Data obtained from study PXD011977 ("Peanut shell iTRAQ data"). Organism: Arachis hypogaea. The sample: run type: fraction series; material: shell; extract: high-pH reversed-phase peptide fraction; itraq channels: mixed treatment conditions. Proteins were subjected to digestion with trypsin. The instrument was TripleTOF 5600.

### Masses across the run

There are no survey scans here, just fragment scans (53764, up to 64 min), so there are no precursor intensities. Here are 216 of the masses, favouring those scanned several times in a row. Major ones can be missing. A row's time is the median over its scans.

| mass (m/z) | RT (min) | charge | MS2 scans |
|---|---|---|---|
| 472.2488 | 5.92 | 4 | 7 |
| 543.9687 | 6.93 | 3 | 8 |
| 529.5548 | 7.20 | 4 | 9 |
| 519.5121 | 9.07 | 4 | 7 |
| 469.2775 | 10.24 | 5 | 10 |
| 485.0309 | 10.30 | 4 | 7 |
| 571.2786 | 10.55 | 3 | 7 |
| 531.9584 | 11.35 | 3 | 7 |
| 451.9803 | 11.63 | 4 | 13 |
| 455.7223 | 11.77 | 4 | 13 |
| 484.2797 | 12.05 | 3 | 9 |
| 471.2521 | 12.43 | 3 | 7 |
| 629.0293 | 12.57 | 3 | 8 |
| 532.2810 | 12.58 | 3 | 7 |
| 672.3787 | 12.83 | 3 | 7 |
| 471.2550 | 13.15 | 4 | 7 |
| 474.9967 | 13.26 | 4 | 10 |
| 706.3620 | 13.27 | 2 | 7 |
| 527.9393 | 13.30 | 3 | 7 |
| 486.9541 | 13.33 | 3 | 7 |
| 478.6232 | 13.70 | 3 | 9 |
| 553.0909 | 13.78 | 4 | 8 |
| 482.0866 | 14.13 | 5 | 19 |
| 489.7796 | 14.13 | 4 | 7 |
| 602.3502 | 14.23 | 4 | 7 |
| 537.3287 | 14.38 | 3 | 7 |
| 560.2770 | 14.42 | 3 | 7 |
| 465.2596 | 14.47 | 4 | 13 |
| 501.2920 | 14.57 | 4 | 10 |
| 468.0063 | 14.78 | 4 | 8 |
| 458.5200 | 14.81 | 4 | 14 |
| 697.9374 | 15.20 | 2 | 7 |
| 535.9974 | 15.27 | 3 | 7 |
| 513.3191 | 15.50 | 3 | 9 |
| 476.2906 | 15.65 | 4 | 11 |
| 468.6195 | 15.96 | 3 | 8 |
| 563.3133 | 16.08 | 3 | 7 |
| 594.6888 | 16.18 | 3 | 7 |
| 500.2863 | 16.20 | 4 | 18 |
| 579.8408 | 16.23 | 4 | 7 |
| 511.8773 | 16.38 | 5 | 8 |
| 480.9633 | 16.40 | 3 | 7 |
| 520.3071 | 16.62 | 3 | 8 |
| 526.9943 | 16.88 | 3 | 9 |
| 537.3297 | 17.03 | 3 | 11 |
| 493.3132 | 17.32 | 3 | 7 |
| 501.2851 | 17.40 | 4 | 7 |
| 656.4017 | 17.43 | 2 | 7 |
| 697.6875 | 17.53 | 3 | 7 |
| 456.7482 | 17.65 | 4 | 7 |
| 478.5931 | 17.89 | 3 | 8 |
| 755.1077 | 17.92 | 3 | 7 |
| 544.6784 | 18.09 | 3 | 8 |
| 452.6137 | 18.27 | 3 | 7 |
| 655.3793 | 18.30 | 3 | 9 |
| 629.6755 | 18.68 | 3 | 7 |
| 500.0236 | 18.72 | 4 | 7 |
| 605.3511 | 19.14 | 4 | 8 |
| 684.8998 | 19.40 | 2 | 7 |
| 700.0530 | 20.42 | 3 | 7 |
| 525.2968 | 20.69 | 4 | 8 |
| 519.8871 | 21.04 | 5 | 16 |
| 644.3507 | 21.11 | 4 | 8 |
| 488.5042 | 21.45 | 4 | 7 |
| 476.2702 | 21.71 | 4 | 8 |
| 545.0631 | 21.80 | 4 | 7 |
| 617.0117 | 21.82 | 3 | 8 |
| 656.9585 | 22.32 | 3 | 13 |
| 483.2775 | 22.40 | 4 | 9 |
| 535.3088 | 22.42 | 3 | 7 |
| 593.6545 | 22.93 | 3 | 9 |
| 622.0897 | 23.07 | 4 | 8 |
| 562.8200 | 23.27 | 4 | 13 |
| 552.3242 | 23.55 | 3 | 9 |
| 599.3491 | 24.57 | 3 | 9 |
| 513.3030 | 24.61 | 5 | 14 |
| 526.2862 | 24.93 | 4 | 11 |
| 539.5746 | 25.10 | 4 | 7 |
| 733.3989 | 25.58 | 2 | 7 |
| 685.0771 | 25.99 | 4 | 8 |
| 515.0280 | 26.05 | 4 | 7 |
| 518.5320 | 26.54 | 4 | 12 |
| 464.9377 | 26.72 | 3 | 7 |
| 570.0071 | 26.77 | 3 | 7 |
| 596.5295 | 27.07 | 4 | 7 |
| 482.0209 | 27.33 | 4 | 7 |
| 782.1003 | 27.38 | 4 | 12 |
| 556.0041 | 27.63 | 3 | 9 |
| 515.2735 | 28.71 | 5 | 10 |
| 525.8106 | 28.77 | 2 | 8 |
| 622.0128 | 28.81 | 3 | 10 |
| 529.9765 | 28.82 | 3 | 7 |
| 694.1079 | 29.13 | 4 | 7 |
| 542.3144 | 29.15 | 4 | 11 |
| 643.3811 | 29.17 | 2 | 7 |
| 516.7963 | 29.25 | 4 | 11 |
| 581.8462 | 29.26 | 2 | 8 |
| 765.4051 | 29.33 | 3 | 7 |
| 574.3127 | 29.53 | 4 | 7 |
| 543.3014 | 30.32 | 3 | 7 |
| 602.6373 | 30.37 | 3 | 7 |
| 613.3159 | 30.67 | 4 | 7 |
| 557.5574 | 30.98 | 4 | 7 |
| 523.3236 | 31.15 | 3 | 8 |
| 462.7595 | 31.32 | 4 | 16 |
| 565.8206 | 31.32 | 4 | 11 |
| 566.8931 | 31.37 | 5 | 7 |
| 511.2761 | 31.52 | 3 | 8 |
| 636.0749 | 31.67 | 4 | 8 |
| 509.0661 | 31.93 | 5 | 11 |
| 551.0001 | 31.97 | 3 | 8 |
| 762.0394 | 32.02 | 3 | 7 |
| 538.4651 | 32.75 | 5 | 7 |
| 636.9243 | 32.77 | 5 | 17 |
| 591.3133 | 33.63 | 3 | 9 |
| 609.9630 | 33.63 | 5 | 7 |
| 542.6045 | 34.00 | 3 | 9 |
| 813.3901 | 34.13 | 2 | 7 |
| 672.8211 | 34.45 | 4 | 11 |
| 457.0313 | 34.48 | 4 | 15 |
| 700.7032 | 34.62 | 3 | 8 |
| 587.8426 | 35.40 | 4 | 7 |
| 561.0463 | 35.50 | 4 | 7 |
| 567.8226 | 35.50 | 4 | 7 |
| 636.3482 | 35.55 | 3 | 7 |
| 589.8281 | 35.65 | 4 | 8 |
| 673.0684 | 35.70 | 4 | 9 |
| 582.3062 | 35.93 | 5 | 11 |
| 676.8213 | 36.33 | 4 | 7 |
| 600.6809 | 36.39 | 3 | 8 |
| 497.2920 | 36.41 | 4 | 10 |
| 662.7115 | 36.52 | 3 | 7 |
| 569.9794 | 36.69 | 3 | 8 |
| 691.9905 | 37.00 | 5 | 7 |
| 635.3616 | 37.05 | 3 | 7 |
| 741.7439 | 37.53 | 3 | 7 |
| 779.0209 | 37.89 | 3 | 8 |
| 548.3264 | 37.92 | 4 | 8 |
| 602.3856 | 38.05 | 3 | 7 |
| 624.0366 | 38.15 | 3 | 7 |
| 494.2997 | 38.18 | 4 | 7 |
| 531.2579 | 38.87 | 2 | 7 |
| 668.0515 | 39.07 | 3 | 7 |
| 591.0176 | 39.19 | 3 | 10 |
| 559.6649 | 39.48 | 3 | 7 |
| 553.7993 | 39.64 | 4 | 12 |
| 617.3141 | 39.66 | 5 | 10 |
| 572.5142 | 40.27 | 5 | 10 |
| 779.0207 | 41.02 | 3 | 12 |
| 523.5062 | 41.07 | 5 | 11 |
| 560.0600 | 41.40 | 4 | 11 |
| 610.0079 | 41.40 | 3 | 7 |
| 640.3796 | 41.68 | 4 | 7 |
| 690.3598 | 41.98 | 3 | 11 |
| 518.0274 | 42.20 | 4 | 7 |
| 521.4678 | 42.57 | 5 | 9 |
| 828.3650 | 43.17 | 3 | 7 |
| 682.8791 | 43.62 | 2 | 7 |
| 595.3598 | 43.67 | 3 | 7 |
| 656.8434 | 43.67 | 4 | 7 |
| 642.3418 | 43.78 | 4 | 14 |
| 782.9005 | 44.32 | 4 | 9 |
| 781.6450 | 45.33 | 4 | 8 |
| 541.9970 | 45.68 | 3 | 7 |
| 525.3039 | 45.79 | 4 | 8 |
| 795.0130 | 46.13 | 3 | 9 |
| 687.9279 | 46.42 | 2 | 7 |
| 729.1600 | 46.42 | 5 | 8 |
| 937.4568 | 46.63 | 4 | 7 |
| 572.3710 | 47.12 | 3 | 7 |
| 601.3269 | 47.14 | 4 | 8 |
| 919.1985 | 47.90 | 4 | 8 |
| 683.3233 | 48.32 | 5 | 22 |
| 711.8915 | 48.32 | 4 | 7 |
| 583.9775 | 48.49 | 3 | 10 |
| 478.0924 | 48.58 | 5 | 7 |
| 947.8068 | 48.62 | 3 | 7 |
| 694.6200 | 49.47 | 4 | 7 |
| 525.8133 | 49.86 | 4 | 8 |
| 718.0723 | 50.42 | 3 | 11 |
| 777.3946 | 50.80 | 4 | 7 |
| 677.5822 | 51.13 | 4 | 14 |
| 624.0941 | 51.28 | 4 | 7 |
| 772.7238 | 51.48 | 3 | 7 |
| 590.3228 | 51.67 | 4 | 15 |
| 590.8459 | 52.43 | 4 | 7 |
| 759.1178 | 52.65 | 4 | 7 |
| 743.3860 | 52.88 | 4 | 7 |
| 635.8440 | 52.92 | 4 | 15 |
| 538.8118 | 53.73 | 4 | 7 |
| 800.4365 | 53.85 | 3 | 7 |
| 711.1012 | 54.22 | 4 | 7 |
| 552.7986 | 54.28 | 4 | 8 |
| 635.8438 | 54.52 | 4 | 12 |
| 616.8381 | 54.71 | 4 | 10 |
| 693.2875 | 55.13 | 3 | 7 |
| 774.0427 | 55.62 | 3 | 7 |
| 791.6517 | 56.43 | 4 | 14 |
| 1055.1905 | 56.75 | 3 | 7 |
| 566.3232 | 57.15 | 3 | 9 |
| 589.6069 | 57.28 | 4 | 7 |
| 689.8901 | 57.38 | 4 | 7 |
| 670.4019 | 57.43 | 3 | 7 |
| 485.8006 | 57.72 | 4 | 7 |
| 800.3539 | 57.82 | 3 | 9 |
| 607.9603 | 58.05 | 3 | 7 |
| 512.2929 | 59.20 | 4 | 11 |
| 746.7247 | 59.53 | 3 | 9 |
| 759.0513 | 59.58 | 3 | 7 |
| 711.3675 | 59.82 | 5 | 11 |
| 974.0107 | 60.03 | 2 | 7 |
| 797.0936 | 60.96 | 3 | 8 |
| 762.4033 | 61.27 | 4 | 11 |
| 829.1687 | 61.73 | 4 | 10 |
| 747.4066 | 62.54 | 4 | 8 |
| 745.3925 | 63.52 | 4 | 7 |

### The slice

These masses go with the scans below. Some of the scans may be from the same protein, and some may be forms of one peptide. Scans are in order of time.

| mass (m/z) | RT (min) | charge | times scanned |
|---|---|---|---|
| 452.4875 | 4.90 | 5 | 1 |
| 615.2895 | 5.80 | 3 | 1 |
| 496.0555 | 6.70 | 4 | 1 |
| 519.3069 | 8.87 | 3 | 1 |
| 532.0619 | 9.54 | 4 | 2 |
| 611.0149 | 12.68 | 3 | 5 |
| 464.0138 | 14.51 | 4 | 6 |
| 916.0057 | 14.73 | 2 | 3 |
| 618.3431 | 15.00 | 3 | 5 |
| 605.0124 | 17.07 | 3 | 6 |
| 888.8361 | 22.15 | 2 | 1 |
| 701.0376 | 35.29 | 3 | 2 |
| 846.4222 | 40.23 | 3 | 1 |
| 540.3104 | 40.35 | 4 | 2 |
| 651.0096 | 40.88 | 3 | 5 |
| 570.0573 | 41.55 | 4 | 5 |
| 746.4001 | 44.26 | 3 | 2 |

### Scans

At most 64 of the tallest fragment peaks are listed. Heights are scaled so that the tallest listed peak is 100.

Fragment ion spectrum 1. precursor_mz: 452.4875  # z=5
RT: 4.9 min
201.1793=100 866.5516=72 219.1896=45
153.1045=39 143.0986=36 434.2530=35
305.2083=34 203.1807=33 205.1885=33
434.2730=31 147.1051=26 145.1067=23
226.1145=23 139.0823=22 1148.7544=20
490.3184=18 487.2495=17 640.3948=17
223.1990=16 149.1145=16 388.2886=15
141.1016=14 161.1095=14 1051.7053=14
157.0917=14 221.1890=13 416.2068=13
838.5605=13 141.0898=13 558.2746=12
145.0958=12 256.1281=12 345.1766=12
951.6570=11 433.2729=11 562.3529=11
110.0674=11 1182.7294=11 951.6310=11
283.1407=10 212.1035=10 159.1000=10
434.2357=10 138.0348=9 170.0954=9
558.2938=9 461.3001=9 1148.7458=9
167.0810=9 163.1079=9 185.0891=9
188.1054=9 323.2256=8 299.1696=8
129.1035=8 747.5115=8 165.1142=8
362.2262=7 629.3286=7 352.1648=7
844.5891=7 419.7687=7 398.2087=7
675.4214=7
Sequence: (+304.21)-EK(+304.21)LPGGANK(+304.21)K(+304.21)
Conf.: 0.50
Source protein: Dehydrin (Ahy_A07g036249, A0A445CFL9), if the peptide is right
Fragment annotation: 1182.7294 = y6 | 640.3948 = y7²⁺ | 434.2530 = b1 | 866.5516 = b2 | 490.3184 = b3²⁺ | 838.5605 = a2 | 951.6310 = a3 | 305.2083 = intact tag

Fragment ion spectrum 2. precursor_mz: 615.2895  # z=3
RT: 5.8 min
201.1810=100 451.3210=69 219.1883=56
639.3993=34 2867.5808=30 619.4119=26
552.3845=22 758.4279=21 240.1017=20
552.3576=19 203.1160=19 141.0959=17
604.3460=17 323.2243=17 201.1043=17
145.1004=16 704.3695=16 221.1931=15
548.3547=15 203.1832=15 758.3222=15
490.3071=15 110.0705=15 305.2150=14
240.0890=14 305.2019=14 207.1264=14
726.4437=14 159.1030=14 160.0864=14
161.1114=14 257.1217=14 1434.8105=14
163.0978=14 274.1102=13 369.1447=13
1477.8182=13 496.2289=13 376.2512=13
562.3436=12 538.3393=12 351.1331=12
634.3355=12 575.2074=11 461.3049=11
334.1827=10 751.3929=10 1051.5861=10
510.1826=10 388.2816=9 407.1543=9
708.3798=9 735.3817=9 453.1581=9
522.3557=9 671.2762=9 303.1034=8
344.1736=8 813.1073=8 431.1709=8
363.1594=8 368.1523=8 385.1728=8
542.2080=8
Sequence: (+42.01)-MEQQQASADSSSTK(+304.21)
Conf.: 0.90
Source protein: Uncharacterized protein (Ahy_Scaffold1g106943, A0A444WTN7)
Fragment annotation: 451.3210 = y1 | 552.3576 = y2 | 639.3993 = y3 | 726.4437 = y4 | 303.1034 = b2 | 431.1709 = b3 | 758.3222 = b6 | 634.3355 = y10-H2O²⁺ | 305.2150 = intact tag

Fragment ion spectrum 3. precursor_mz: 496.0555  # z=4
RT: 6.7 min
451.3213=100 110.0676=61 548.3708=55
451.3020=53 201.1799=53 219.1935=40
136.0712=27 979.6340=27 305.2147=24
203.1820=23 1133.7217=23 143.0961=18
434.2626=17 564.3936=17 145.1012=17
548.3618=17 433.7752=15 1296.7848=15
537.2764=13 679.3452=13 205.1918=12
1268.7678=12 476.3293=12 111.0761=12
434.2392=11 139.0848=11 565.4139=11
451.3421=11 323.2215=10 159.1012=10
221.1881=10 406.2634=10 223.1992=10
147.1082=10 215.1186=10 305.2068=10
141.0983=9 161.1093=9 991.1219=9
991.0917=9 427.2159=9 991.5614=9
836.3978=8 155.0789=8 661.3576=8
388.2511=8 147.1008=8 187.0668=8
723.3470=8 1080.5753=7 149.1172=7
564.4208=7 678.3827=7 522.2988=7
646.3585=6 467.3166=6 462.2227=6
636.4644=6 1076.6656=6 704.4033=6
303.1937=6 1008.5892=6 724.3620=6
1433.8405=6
Sequence: (+304.21)-EK(+304.21)LPGYHPK(+304.21)
Conf.: 0.99
Source protein: Dehydrin (Ahy_A07g036249, A0A445CFL9)
Fragment annotation: 451.3213 = y1 | 548.3708 = y2 | 434.2626 = b1 | 433.7752 = b2²⁺ | 979.6340 = b3 | 1133.7217 = b5 | 1296.7848 = b6 | 1433.8405 = b7 | 406.2634 = a1 | 305.2147 = intact tag

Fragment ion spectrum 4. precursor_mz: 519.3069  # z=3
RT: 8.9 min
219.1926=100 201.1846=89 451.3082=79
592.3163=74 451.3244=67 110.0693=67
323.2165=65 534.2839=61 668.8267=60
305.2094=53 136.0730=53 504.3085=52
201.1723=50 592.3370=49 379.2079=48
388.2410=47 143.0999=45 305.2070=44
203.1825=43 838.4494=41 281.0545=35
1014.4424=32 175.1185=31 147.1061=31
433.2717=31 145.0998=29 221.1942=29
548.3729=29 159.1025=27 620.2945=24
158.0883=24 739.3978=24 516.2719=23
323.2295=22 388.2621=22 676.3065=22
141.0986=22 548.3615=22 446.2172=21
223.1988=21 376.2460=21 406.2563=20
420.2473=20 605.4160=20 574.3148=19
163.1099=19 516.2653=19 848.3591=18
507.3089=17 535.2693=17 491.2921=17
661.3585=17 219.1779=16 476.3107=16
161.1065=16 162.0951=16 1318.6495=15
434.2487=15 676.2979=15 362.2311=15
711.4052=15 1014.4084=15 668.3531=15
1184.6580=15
Sequence: (+304.21)-QAYGNLGPK(+304.21)
Conf.: 0.90
Source protein: Fibronectin type III-like domain-containing protein (Ahy_B03g062198, A0A444ZTH0)
Fragment annotation: 451.3244 = y1 | 548.3729 = y2 | 433.2717 = b1 | 504.3085 = b2 | 838.4494 = b5 | 476.3107 = a2 | 136.0730 = Y immonium

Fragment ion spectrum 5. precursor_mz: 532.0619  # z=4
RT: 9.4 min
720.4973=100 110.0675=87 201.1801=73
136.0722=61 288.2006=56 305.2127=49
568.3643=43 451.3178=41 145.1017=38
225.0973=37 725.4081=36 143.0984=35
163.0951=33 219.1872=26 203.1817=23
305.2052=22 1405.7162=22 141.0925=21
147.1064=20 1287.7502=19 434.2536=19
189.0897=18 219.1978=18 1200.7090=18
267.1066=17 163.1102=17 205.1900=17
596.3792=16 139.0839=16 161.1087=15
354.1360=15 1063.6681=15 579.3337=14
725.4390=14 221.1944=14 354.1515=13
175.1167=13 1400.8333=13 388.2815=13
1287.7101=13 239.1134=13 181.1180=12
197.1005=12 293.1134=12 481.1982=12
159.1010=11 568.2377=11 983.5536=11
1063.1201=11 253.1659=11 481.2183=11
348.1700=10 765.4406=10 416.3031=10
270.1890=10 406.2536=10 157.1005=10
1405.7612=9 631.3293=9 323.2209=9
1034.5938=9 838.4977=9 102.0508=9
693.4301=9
Sequence: K(+304.21)YELSHEVDLRK(+304.21)
Conf.: 0.45
Source protein: Lectin (Ahy_B09g098987, A0A444XSL0), if the peptide is right
Fragment annotation: 451.3178 = y1 | 720.4973 = y3 | 1200.7090 = y7 | 1287.7502 = y8 | 1400.8333 = y9 | 765.4406 = y10²⁺ | 596.3792 = b2 | 725.4081 = b3 | 838.4977 = b4 | 1405.7162 = b9 | 579.3337 = b2-NH3 | 1063.1201 = parent²⁺ | 305.2127 = intact tag

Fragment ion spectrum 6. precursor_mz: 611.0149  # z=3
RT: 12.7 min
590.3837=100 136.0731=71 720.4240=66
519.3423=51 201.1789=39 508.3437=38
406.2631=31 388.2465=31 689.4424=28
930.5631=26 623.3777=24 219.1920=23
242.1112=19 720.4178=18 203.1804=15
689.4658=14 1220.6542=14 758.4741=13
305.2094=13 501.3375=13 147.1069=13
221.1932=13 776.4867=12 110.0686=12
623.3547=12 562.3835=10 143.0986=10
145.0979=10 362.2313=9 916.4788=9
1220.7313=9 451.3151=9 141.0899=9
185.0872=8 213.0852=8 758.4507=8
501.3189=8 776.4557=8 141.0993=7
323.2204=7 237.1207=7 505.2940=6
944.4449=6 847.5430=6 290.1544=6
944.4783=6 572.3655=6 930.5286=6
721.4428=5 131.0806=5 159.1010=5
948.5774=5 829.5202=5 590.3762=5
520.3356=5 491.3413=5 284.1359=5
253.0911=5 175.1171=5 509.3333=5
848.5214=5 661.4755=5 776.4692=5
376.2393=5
Sequence: (+304.21)-TLAVSATYPDGK(+304.21)
Conf.: 0.99
Source protein: Lectin (Ahy_B09g098987, A0A444XSL0)
Fragment annotation: 451.3151 = y1 | 508.3437 = y2 | 623.3777 = y3 | 720.4178 = y4 | 406.2631 = b1 | 519.3423 = b2 | 590.3837 = b3 | 689.4424 = b4 | 776.4867 = b5 | 948.5774 = b7 | 501.3375 = b2-H2O | 572.3655 = b3-H2O | 758.4741 = b5-H2O | 829.5202 = b6-H2O | 930.5631 = b7-H2O | 491.3413 = a2 | 562.3835 = a3 | 136.0731 = Y immonium

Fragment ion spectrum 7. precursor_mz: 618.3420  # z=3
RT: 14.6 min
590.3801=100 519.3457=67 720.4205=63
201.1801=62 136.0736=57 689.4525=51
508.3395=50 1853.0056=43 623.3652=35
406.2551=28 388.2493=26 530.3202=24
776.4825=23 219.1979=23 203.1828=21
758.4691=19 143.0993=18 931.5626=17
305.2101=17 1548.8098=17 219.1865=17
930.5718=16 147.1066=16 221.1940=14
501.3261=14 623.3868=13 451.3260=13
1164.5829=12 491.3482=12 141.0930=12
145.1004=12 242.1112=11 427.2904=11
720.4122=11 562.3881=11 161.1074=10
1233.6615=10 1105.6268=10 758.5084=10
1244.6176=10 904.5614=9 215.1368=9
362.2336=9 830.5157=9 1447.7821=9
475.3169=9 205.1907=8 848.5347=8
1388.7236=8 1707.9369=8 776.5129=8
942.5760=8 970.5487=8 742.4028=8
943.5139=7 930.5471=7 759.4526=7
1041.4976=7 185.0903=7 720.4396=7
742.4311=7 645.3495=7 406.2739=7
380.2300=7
Against scan 6, this peptide measures about 21.98 Da heavier. Recurring here: scan 6's b2, b3, b4, b5 and y2. Shifted by that mass: scan 6's y3 to 645.3495, y4 to 742.4028.
Sequence: (+304.21)-TLAVSATYPDGK(+304.21) with a sodium ion in place of a proton (+21.982 Da); the site is not settled
Conf.: 0.90
Source protein: Lectin (Ahy_B09g098987, A0A444XSL0)
Fragment annotation: 508.3395 = y2 | 645.3495 = y3 | 742.4028 = y4 | 1164.5829 = y8 | 1447.7821 = y11 | 519.3457 = b2 | 590.3801 = b3 | 689.4525 = b4 | 776.4825 = b5 | 758.4691 = b5-H2O | 930.5471 = b7-H2O | 491.3482 = a2 | 562.3881 = a3 | 136.0736 = Y immonium

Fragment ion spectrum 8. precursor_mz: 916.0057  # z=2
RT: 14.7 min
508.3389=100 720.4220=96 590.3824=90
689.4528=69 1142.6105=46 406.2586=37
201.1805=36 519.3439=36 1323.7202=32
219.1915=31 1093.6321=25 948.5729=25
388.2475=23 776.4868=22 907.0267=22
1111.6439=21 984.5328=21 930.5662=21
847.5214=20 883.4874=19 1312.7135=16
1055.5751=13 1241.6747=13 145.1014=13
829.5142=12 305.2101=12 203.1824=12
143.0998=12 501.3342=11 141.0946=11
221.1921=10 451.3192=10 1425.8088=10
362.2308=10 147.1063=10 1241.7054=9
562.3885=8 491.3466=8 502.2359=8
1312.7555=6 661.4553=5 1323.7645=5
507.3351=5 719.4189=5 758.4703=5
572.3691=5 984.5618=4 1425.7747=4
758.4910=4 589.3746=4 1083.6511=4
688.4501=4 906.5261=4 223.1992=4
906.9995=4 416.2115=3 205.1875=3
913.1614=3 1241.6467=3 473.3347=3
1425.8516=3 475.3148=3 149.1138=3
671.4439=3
The same neutral mass as scan 6, at another charge, but 2 min later. Recurring here: scan 6's b2, b3, b4, b5, b7, y1, y2 and y4.
Sequence: (+304.21)-TLAVSATYPDGK(+304.21)
Conf.: 0.99
Source protein: Lectin (Ahy_B09g098987, A0A444XSL0)
Fragment annotation: 451.3192 = y1 | 508.3389 = y2 | 720.4220 = y4 | 883.4874 = y5 | 984.5328 = y6 | 1055.5751 = y7 | 1142.6105 = y8 | 1241.6747 = y9 | 1312.7135 = y10 | 1425.7747 = y11 | 406.2586 = b1 | 519.3439 = b2 | 590.3824 = b3 | 689.4528 = b4 | 776.4868 = b5 | 847.5214 = b6 | 948.5729 = b7 | 1111.6439 = b8 | 1323.7202 = b10 | 501.3342 = b2-H2O | 572.3691 = b3-H2O | 671.4439 = b4-H2O | 758.4703 = b5-H2O | 829.5142 = b6-H2O | 930.5662 = b7-H2O | 1093.6321 = b8-H2O | 491.3466 = a2 | 562.3885 = a3 | 661.4553 = a4 | 907.0267 = parent-H2O²⁺

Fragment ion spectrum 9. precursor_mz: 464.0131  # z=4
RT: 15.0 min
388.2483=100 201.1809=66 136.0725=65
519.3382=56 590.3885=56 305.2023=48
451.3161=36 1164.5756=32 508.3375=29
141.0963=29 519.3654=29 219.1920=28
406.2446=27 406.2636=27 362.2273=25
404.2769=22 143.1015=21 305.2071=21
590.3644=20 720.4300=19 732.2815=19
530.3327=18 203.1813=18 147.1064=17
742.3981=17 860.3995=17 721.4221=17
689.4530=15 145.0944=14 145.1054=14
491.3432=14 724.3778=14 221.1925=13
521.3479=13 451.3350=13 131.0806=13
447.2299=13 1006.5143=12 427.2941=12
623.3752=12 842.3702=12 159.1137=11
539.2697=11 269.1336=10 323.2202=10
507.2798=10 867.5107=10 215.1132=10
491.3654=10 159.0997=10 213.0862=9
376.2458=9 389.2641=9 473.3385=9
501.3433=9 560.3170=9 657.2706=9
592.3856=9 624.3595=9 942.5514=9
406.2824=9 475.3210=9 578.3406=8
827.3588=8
Same neutral mass as scan 7, at another charge and at about the same time. Recurring here: scan 7's b2, b3, b4, y2, y4 and y8.
Sequence: (+304.21)-TLAVSATYPDGK(+304.21) plus a sodium ion in place of a proton (+21.982 Da), site not determined
Conf.: 0.90
Source protein: Lectin (Ahy_B09g098987, A0A444XSL0)
Fragment annotation: 451.3161 = y1 | 508.3375 = y2 | 742.3981 = y4 | 1006.5143 = y6 | 539.2697 = y7²⁺ | 1164.5756 = y8 | 724.3778 = y11²⁺ | 406.2636 = b1 | 519.3382 = b2 | 590.3885 = b3 | 689.4530 = b4 | 501.3433 = b2-H2O | 491.3432 = a2

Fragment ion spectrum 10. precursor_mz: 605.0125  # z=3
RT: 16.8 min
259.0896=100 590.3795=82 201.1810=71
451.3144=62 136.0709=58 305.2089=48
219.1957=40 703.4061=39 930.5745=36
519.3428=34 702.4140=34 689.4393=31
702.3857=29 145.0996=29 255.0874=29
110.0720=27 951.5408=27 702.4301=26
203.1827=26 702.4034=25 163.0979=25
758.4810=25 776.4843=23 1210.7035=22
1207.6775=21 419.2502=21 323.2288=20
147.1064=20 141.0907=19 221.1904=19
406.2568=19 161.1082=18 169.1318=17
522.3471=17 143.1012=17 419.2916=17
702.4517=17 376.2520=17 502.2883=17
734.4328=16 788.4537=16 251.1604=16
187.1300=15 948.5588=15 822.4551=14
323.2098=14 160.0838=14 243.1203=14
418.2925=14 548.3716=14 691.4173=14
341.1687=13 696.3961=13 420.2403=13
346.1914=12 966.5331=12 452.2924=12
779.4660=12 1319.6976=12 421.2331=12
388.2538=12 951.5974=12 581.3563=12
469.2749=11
Relative to scan 8, the neutral mass is about 17.98 Da lighter. Recurring here: that scan's b1, b2, b3, b4, b5, b7 and y1. Moved by the same mass: scan 8's y6 to 966.5331.
Sequence: (+304.21)-TLAVSATYPD(-18.01)GK(+304.21)
Conf.: 0.85
Source protein: Lectin (Ahy_B09g098987, A0A444XSL0)
Fragment annotation: 451.3144 = y1 | 702.4140 = y4 | 966.5331 = y6 | 406.2568 = b1 | 519.3428 = b2 | 590.3795 = b3 | 689.4393 = b4 | 776.4843 = b5 | 948.5588 = b7 | 758.4810 = b5-H2O | 930.5745 = b7-H2O | 305.2089 = intact tag

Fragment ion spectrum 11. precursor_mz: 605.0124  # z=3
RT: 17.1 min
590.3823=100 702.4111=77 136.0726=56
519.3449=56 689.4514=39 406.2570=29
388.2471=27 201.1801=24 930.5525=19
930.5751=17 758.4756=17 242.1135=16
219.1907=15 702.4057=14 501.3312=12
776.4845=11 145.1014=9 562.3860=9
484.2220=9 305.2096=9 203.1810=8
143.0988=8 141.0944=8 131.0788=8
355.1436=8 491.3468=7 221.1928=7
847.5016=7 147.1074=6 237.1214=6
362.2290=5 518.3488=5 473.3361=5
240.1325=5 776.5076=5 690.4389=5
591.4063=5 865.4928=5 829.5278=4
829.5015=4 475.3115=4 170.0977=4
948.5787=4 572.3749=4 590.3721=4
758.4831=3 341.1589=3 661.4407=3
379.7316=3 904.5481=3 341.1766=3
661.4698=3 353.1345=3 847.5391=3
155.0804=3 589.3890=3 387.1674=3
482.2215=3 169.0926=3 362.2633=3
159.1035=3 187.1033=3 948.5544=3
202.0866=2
The same precursor as scan 10 and at about the same time. Shared peaks include that scan's b1, b2, b3, b4, b5 and y4.
Sequence: (+304.21)-TLAVSATYPD(-18.01)GK(+304.21)
Conf.: 0.85
Source protein: Lectin (Ahy_B09g098987, A0A444XSL0)
Fragment annotation: 702.4111 = y4 | 406.2570 = b1 | 519.3449 = b2 | 590.3823 = b3 | 689.4514 = b4 | 776.4845 = b5 | 501.3312 = b2-H2O | 572.3749 = b3-H2O | 758.4756 = b5-H2O | 930.5525 = b7-H2O | 491.3468 = a2 | 562.3860 = a3

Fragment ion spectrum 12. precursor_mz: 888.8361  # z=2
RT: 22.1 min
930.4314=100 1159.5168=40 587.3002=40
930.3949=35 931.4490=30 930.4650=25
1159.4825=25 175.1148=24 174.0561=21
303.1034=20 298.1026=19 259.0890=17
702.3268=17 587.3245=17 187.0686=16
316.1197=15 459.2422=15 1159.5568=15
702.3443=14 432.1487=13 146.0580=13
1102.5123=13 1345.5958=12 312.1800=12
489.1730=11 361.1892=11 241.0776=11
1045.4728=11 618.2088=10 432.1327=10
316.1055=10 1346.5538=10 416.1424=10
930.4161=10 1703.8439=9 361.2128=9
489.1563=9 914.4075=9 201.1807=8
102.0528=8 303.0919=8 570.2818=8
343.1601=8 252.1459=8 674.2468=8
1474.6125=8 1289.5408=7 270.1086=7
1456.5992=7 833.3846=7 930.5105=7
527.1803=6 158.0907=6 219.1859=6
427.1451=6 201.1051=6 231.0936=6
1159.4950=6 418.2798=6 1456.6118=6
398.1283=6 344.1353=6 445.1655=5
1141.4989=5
Sequence: (+42.01)-MEEGEGGDPMDQFHR
Conf.: 0.99
Source protein: RRM domain-containing protein (Ahy_A01g004584, A0A445EWH8)
Fragment annotation: 312.1800 = y2 | 459.2422 = y3 | 587.3002 = y4 | 702.3268 = y5 | 833.3846 = y6 | 930.4314 = y7 | 1045.4728 = y8 | 1159.4950 = y10 | 1474.6125 = y13 | 174.0561 = b1 | 303.1034 = b2 | 432.1487 = b3 | 489.1730 = b4 | 618.2088 = b5 | 158.0907 = y1-NH3 | 570.2818 = y4-NH3 | 1141.4989 = y10-H2O | 1456.5992 = y13-H2O | 270.1086 = internal-GDP

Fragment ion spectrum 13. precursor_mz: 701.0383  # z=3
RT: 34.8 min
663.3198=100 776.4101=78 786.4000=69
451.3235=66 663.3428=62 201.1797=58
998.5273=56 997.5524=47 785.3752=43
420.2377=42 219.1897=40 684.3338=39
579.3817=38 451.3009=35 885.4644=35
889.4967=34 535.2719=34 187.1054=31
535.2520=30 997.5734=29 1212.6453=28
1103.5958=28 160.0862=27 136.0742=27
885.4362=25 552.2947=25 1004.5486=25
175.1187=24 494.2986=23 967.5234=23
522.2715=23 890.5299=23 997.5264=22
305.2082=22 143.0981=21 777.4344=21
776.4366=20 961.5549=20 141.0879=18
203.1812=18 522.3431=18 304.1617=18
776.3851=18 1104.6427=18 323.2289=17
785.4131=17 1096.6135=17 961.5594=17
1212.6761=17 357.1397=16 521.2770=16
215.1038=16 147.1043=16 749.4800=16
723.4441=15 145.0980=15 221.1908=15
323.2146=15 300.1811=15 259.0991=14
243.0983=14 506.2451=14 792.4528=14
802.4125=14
Sequence: (+304.21)-DDLGALAM(+15.99)LEDSVK(+304.21)
Conf.: 0.90
Source protein: DUF7963 domain-containing protein (Ahy_Scaffold1g106591, A0A444WQP1)
Fragment annotation: 451.3235 = y1 | 1212.6453 = y8 | 420.2377 = b1 | 535.2719 = b2 | 776.4101 = b5 | 889.4967 = b6

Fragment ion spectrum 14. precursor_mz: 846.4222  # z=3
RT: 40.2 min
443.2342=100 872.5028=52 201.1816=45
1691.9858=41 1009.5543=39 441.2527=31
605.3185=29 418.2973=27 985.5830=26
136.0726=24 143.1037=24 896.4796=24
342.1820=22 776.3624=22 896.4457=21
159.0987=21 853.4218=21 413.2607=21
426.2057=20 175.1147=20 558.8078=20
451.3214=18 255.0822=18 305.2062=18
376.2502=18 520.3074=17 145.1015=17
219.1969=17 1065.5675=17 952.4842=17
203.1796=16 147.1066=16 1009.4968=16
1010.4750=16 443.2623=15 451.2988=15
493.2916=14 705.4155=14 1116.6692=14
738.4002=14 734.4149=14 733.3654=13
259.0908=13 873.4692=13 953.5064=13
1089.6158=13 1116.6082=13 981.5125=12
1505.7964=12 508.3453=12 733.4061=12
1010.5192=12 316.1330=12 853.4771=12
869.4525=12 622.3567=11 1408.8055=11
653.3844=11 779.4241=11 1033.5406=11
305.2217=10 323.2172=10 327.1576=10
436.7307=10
Sequence: (+304.21)-NRAPEIMPSINSFFADPNRG
Conf.: 0.90
Source protein: NADH-ubiquinone reductase complex 1 MLRQ subunit (Ahy_A05g022368, A0A445D0J2)
Fragment annotation: 443.2342 = y4 | 776.3624 = y7 | 1010.4750 = y9 | 872.5028 = b5 | 985.5830 = b6 | 493.2916 = b6²⁺ | 1116.6082 = b7 | 558.8078 = b7²⁺ | 426.2057 = y4-NH3 | 981.5125 = b15-H2O²⁺ | 316.1330 = internal-MPS | 342.1820 = internal-IMP

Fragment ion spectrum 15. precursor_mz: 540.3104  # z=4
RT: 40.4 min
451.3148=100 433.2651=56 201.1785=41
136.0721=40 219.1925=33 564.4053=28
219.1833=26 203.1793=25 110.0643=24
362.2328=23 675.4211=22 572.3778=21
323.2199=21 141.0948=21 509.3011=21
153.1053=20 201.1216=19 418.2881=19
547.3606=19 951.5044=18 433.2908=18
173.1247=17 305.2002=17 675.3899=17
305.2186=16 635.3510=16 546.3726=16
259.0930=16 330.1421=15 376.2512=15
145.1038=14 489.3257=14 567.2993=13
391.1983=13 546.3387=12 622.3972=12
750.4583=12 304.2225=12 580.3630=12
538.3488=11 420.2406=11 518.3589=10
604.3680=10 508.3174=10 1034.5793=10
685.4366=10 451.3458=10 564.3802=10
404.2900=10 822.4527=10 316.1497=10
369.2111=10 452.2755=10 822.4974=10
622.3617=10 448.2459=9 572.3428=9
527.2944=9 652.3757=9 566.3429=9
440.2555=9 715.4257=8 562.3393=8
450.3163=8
Sequence: (+304.21)-QIEFETVDVDLIK(+304.21) selected as M+1
Conf.: 0.99
Source protein: glutathione transferase (DS421_19g645300, A0A6B9V5J0)
Fragment annotation: 451.3148 = y1 | 564.4053 = y2 | 433.2651 = b1 | 675.3899 = b3 | 822.4527 = b4 | 951.5044 = b5 | 547.3606 = y2-NH3 | 518.3589 = a2 | 316.1497 = internal-TVD

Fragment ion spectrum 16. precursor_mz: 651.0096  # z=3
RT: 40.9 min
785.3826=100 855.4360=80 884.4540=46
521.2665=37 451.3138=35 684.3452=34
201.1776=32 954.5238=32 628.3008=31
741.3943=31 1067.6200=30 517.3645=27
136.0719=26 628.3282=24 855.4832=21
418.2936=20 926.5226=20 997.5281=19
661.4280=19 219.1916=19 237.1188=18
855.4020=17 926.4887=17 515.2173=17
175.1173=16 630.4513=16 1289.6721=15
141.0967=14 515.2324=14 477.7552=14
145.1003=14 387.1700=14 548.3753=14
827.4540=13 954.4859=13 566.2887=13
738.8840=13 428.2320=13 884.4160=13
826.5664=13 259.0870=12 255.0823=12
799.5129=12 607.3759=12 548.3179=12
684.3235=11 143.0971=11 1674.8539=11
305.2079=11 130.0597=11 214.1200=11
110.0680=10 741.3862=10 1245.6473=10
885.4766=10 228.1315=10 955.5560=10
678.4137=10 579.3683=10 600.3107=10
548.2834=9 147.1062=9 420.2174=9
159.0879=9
Sequence: RDDQILNVLVTYTASSR
Conf.: 0.99
Source protein: Lectin (Ahy_B09g098987, A0A444XSL0)
Fragment annotation: 175.1173 = y1 | 420.2174 = y4 | 521.2665 = y5 | 684.3235 = y6 | 785.3826 = y7 | 884.4540 = y8 | 997.5281 = y9 | 387.1700 = b3 | 515.2173 = b4 | 628.3008 = b5 | 741.3862 = b6 | 855.4360 = b7 | 954.4859 = b8 | 477.7552 = b8²⁺ | 600.3107 = a5

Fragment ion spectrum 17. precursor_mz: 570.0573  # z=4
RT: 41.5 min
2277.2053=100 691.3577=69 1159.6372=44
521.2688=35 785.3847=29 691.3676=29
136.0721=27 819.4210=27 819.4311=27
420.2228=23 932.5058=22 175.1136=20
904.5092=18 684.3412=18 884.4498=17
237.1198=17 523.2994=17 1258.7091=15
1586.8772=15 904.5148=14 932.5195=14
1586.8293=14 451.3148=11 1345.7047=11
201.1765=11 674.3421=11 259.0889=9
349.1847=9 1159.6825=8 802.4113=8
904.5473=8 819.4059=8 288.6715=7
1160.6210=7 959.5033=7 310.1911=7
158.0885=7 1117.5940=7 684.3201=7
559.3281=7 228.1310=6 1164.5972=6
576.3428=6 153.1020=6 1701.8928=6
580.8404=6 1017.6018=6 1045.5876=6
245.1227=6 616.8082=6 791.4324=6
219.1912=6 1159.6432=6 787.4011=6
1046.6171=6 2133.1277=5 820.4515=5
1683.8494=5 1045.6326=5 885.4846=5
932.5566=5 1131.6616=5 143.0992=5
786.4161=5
Sequence: not identified

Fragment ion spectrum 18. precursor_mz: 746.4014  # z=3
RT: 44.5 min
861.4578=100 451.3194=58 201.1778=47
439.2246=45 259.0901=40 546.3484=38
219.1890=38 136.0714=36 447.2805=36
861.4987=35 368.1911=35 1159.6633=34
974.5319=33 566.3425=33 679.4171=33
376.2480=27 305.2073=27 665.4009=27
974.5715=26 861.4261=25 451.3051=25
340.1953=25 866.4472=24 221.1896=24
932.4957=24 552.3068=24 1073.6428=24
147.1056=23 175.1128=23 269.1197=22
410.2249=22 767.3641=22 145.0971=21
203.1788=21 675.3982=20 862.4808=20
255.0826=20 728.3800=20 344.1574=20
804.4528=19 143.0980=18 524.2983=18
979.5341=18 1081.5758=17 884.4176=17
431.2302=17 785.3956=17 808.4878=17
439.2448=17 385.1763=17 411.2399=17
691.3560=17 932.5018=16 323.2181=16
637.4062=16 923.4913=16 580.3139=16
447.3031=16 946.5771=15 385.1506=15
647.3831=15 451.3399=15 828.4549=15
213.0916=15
Sequence: unassigned

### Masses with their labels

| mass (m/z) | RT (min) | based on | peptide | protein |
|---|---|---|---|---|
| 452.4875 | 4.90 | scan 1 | (+304.21)-EK(+304.21)LPGGANK(+304.21)K(+304.21) (uncertain) | Dehydrin (A0A445CFL9), if the peptide is right |
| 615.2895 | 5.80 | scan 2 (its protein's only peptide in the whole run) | (+42.01)-MEQQQASADSSSTK(+304.21) | Uncharacterized protein (A0A444WTN7) (rests on one peptide) |
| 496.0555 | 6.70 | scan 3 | (+304.21)-EK(+304.21)LPGYHPK(+304.21) | Dehydrin (A0A445CFL9) |
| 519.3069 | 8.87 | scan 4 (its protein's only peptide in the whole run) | (+304.21)-QAYGNLGPK(+304.21) | Fibronectin type III-like domain-containing protein (A0A444ZTH0) (rests on one peptide) |
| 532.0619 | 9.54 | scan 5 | K(+304.21)YELSHEVDLRK(+304.21) (only a guess) | Lectin (A0A444XSL0), if the peptide is right |
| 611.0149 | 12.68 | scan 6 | (+304.21)-TLAVSATYPDGK(+304.21) | Lectin (A0A444XSL0) |
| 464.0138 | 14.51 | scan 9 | (+304.21)-TLAVSATYPDGK(+304.21) with a sodium ion in place of a proton (+21.982 Da); the site is not settled | Lectin (A0A444XSL0) |
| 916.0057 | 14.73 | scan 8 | (+304.21)-TLAVSATYPDGK(+304.21) | Lectin (A0A444XSL0) |
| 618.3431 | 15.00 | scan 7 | (+304.21)-TLAVSATYPDGK(+304.21), carrying a sodium ion in place of a proton (+21.982 Da) at an undetermined site | Lectin (A0A444XSL0) |
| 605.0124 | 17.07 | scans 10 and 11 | (+304.21)-TLAVSATYPD(-18.01)GK(+304.21) | Lectin (A0A444XSL0) |
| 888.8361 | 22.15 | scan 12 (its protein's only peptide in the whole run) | (+42.01)-MEEGEGGDPMDQFHR | RRM domain-containing protein (A0A445EWH8) (rests on one peptide) |
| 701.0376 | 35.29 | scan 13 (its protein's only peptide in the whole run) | (+304.21)-DDLGALAM(+15.99)LEDSVK(+304.21) | DUF7963 domain-containing protein (A0A444WQP1) (rests on one peptide) |
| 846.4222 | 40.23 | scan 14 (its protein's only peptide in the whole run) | (+304.21)-NRAPEIMPSINSFFADPNRG | NADH-ubiquinone reductase complex 1 MLRQ subunit (A0A445D0J2) (rests on one peptide) |
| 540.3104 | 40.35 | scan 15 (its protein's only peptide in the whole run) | (+304.21)-QIEFETVDVDLIK(+304.21) selected as M+1 | glutathione transferase (A0A6B9V5J0) (rests on one peptide) |
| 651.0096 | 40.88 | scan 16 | RDDQILNVLVTYTASSR | Lectin (A0A444XSL0) |
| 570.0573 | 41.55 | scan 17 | unlabelled | - |
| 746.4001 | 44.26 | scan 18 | unlabelled | - |

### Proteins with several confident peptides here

- Scans 6, 7, 8, 9, 10, 11 and 16: 2 peptides of Lectin (Ahy_B09g098987, A0A444XSL0). These scans cover residues 183-211 of its 274 residues. Scan 5 may belong here too.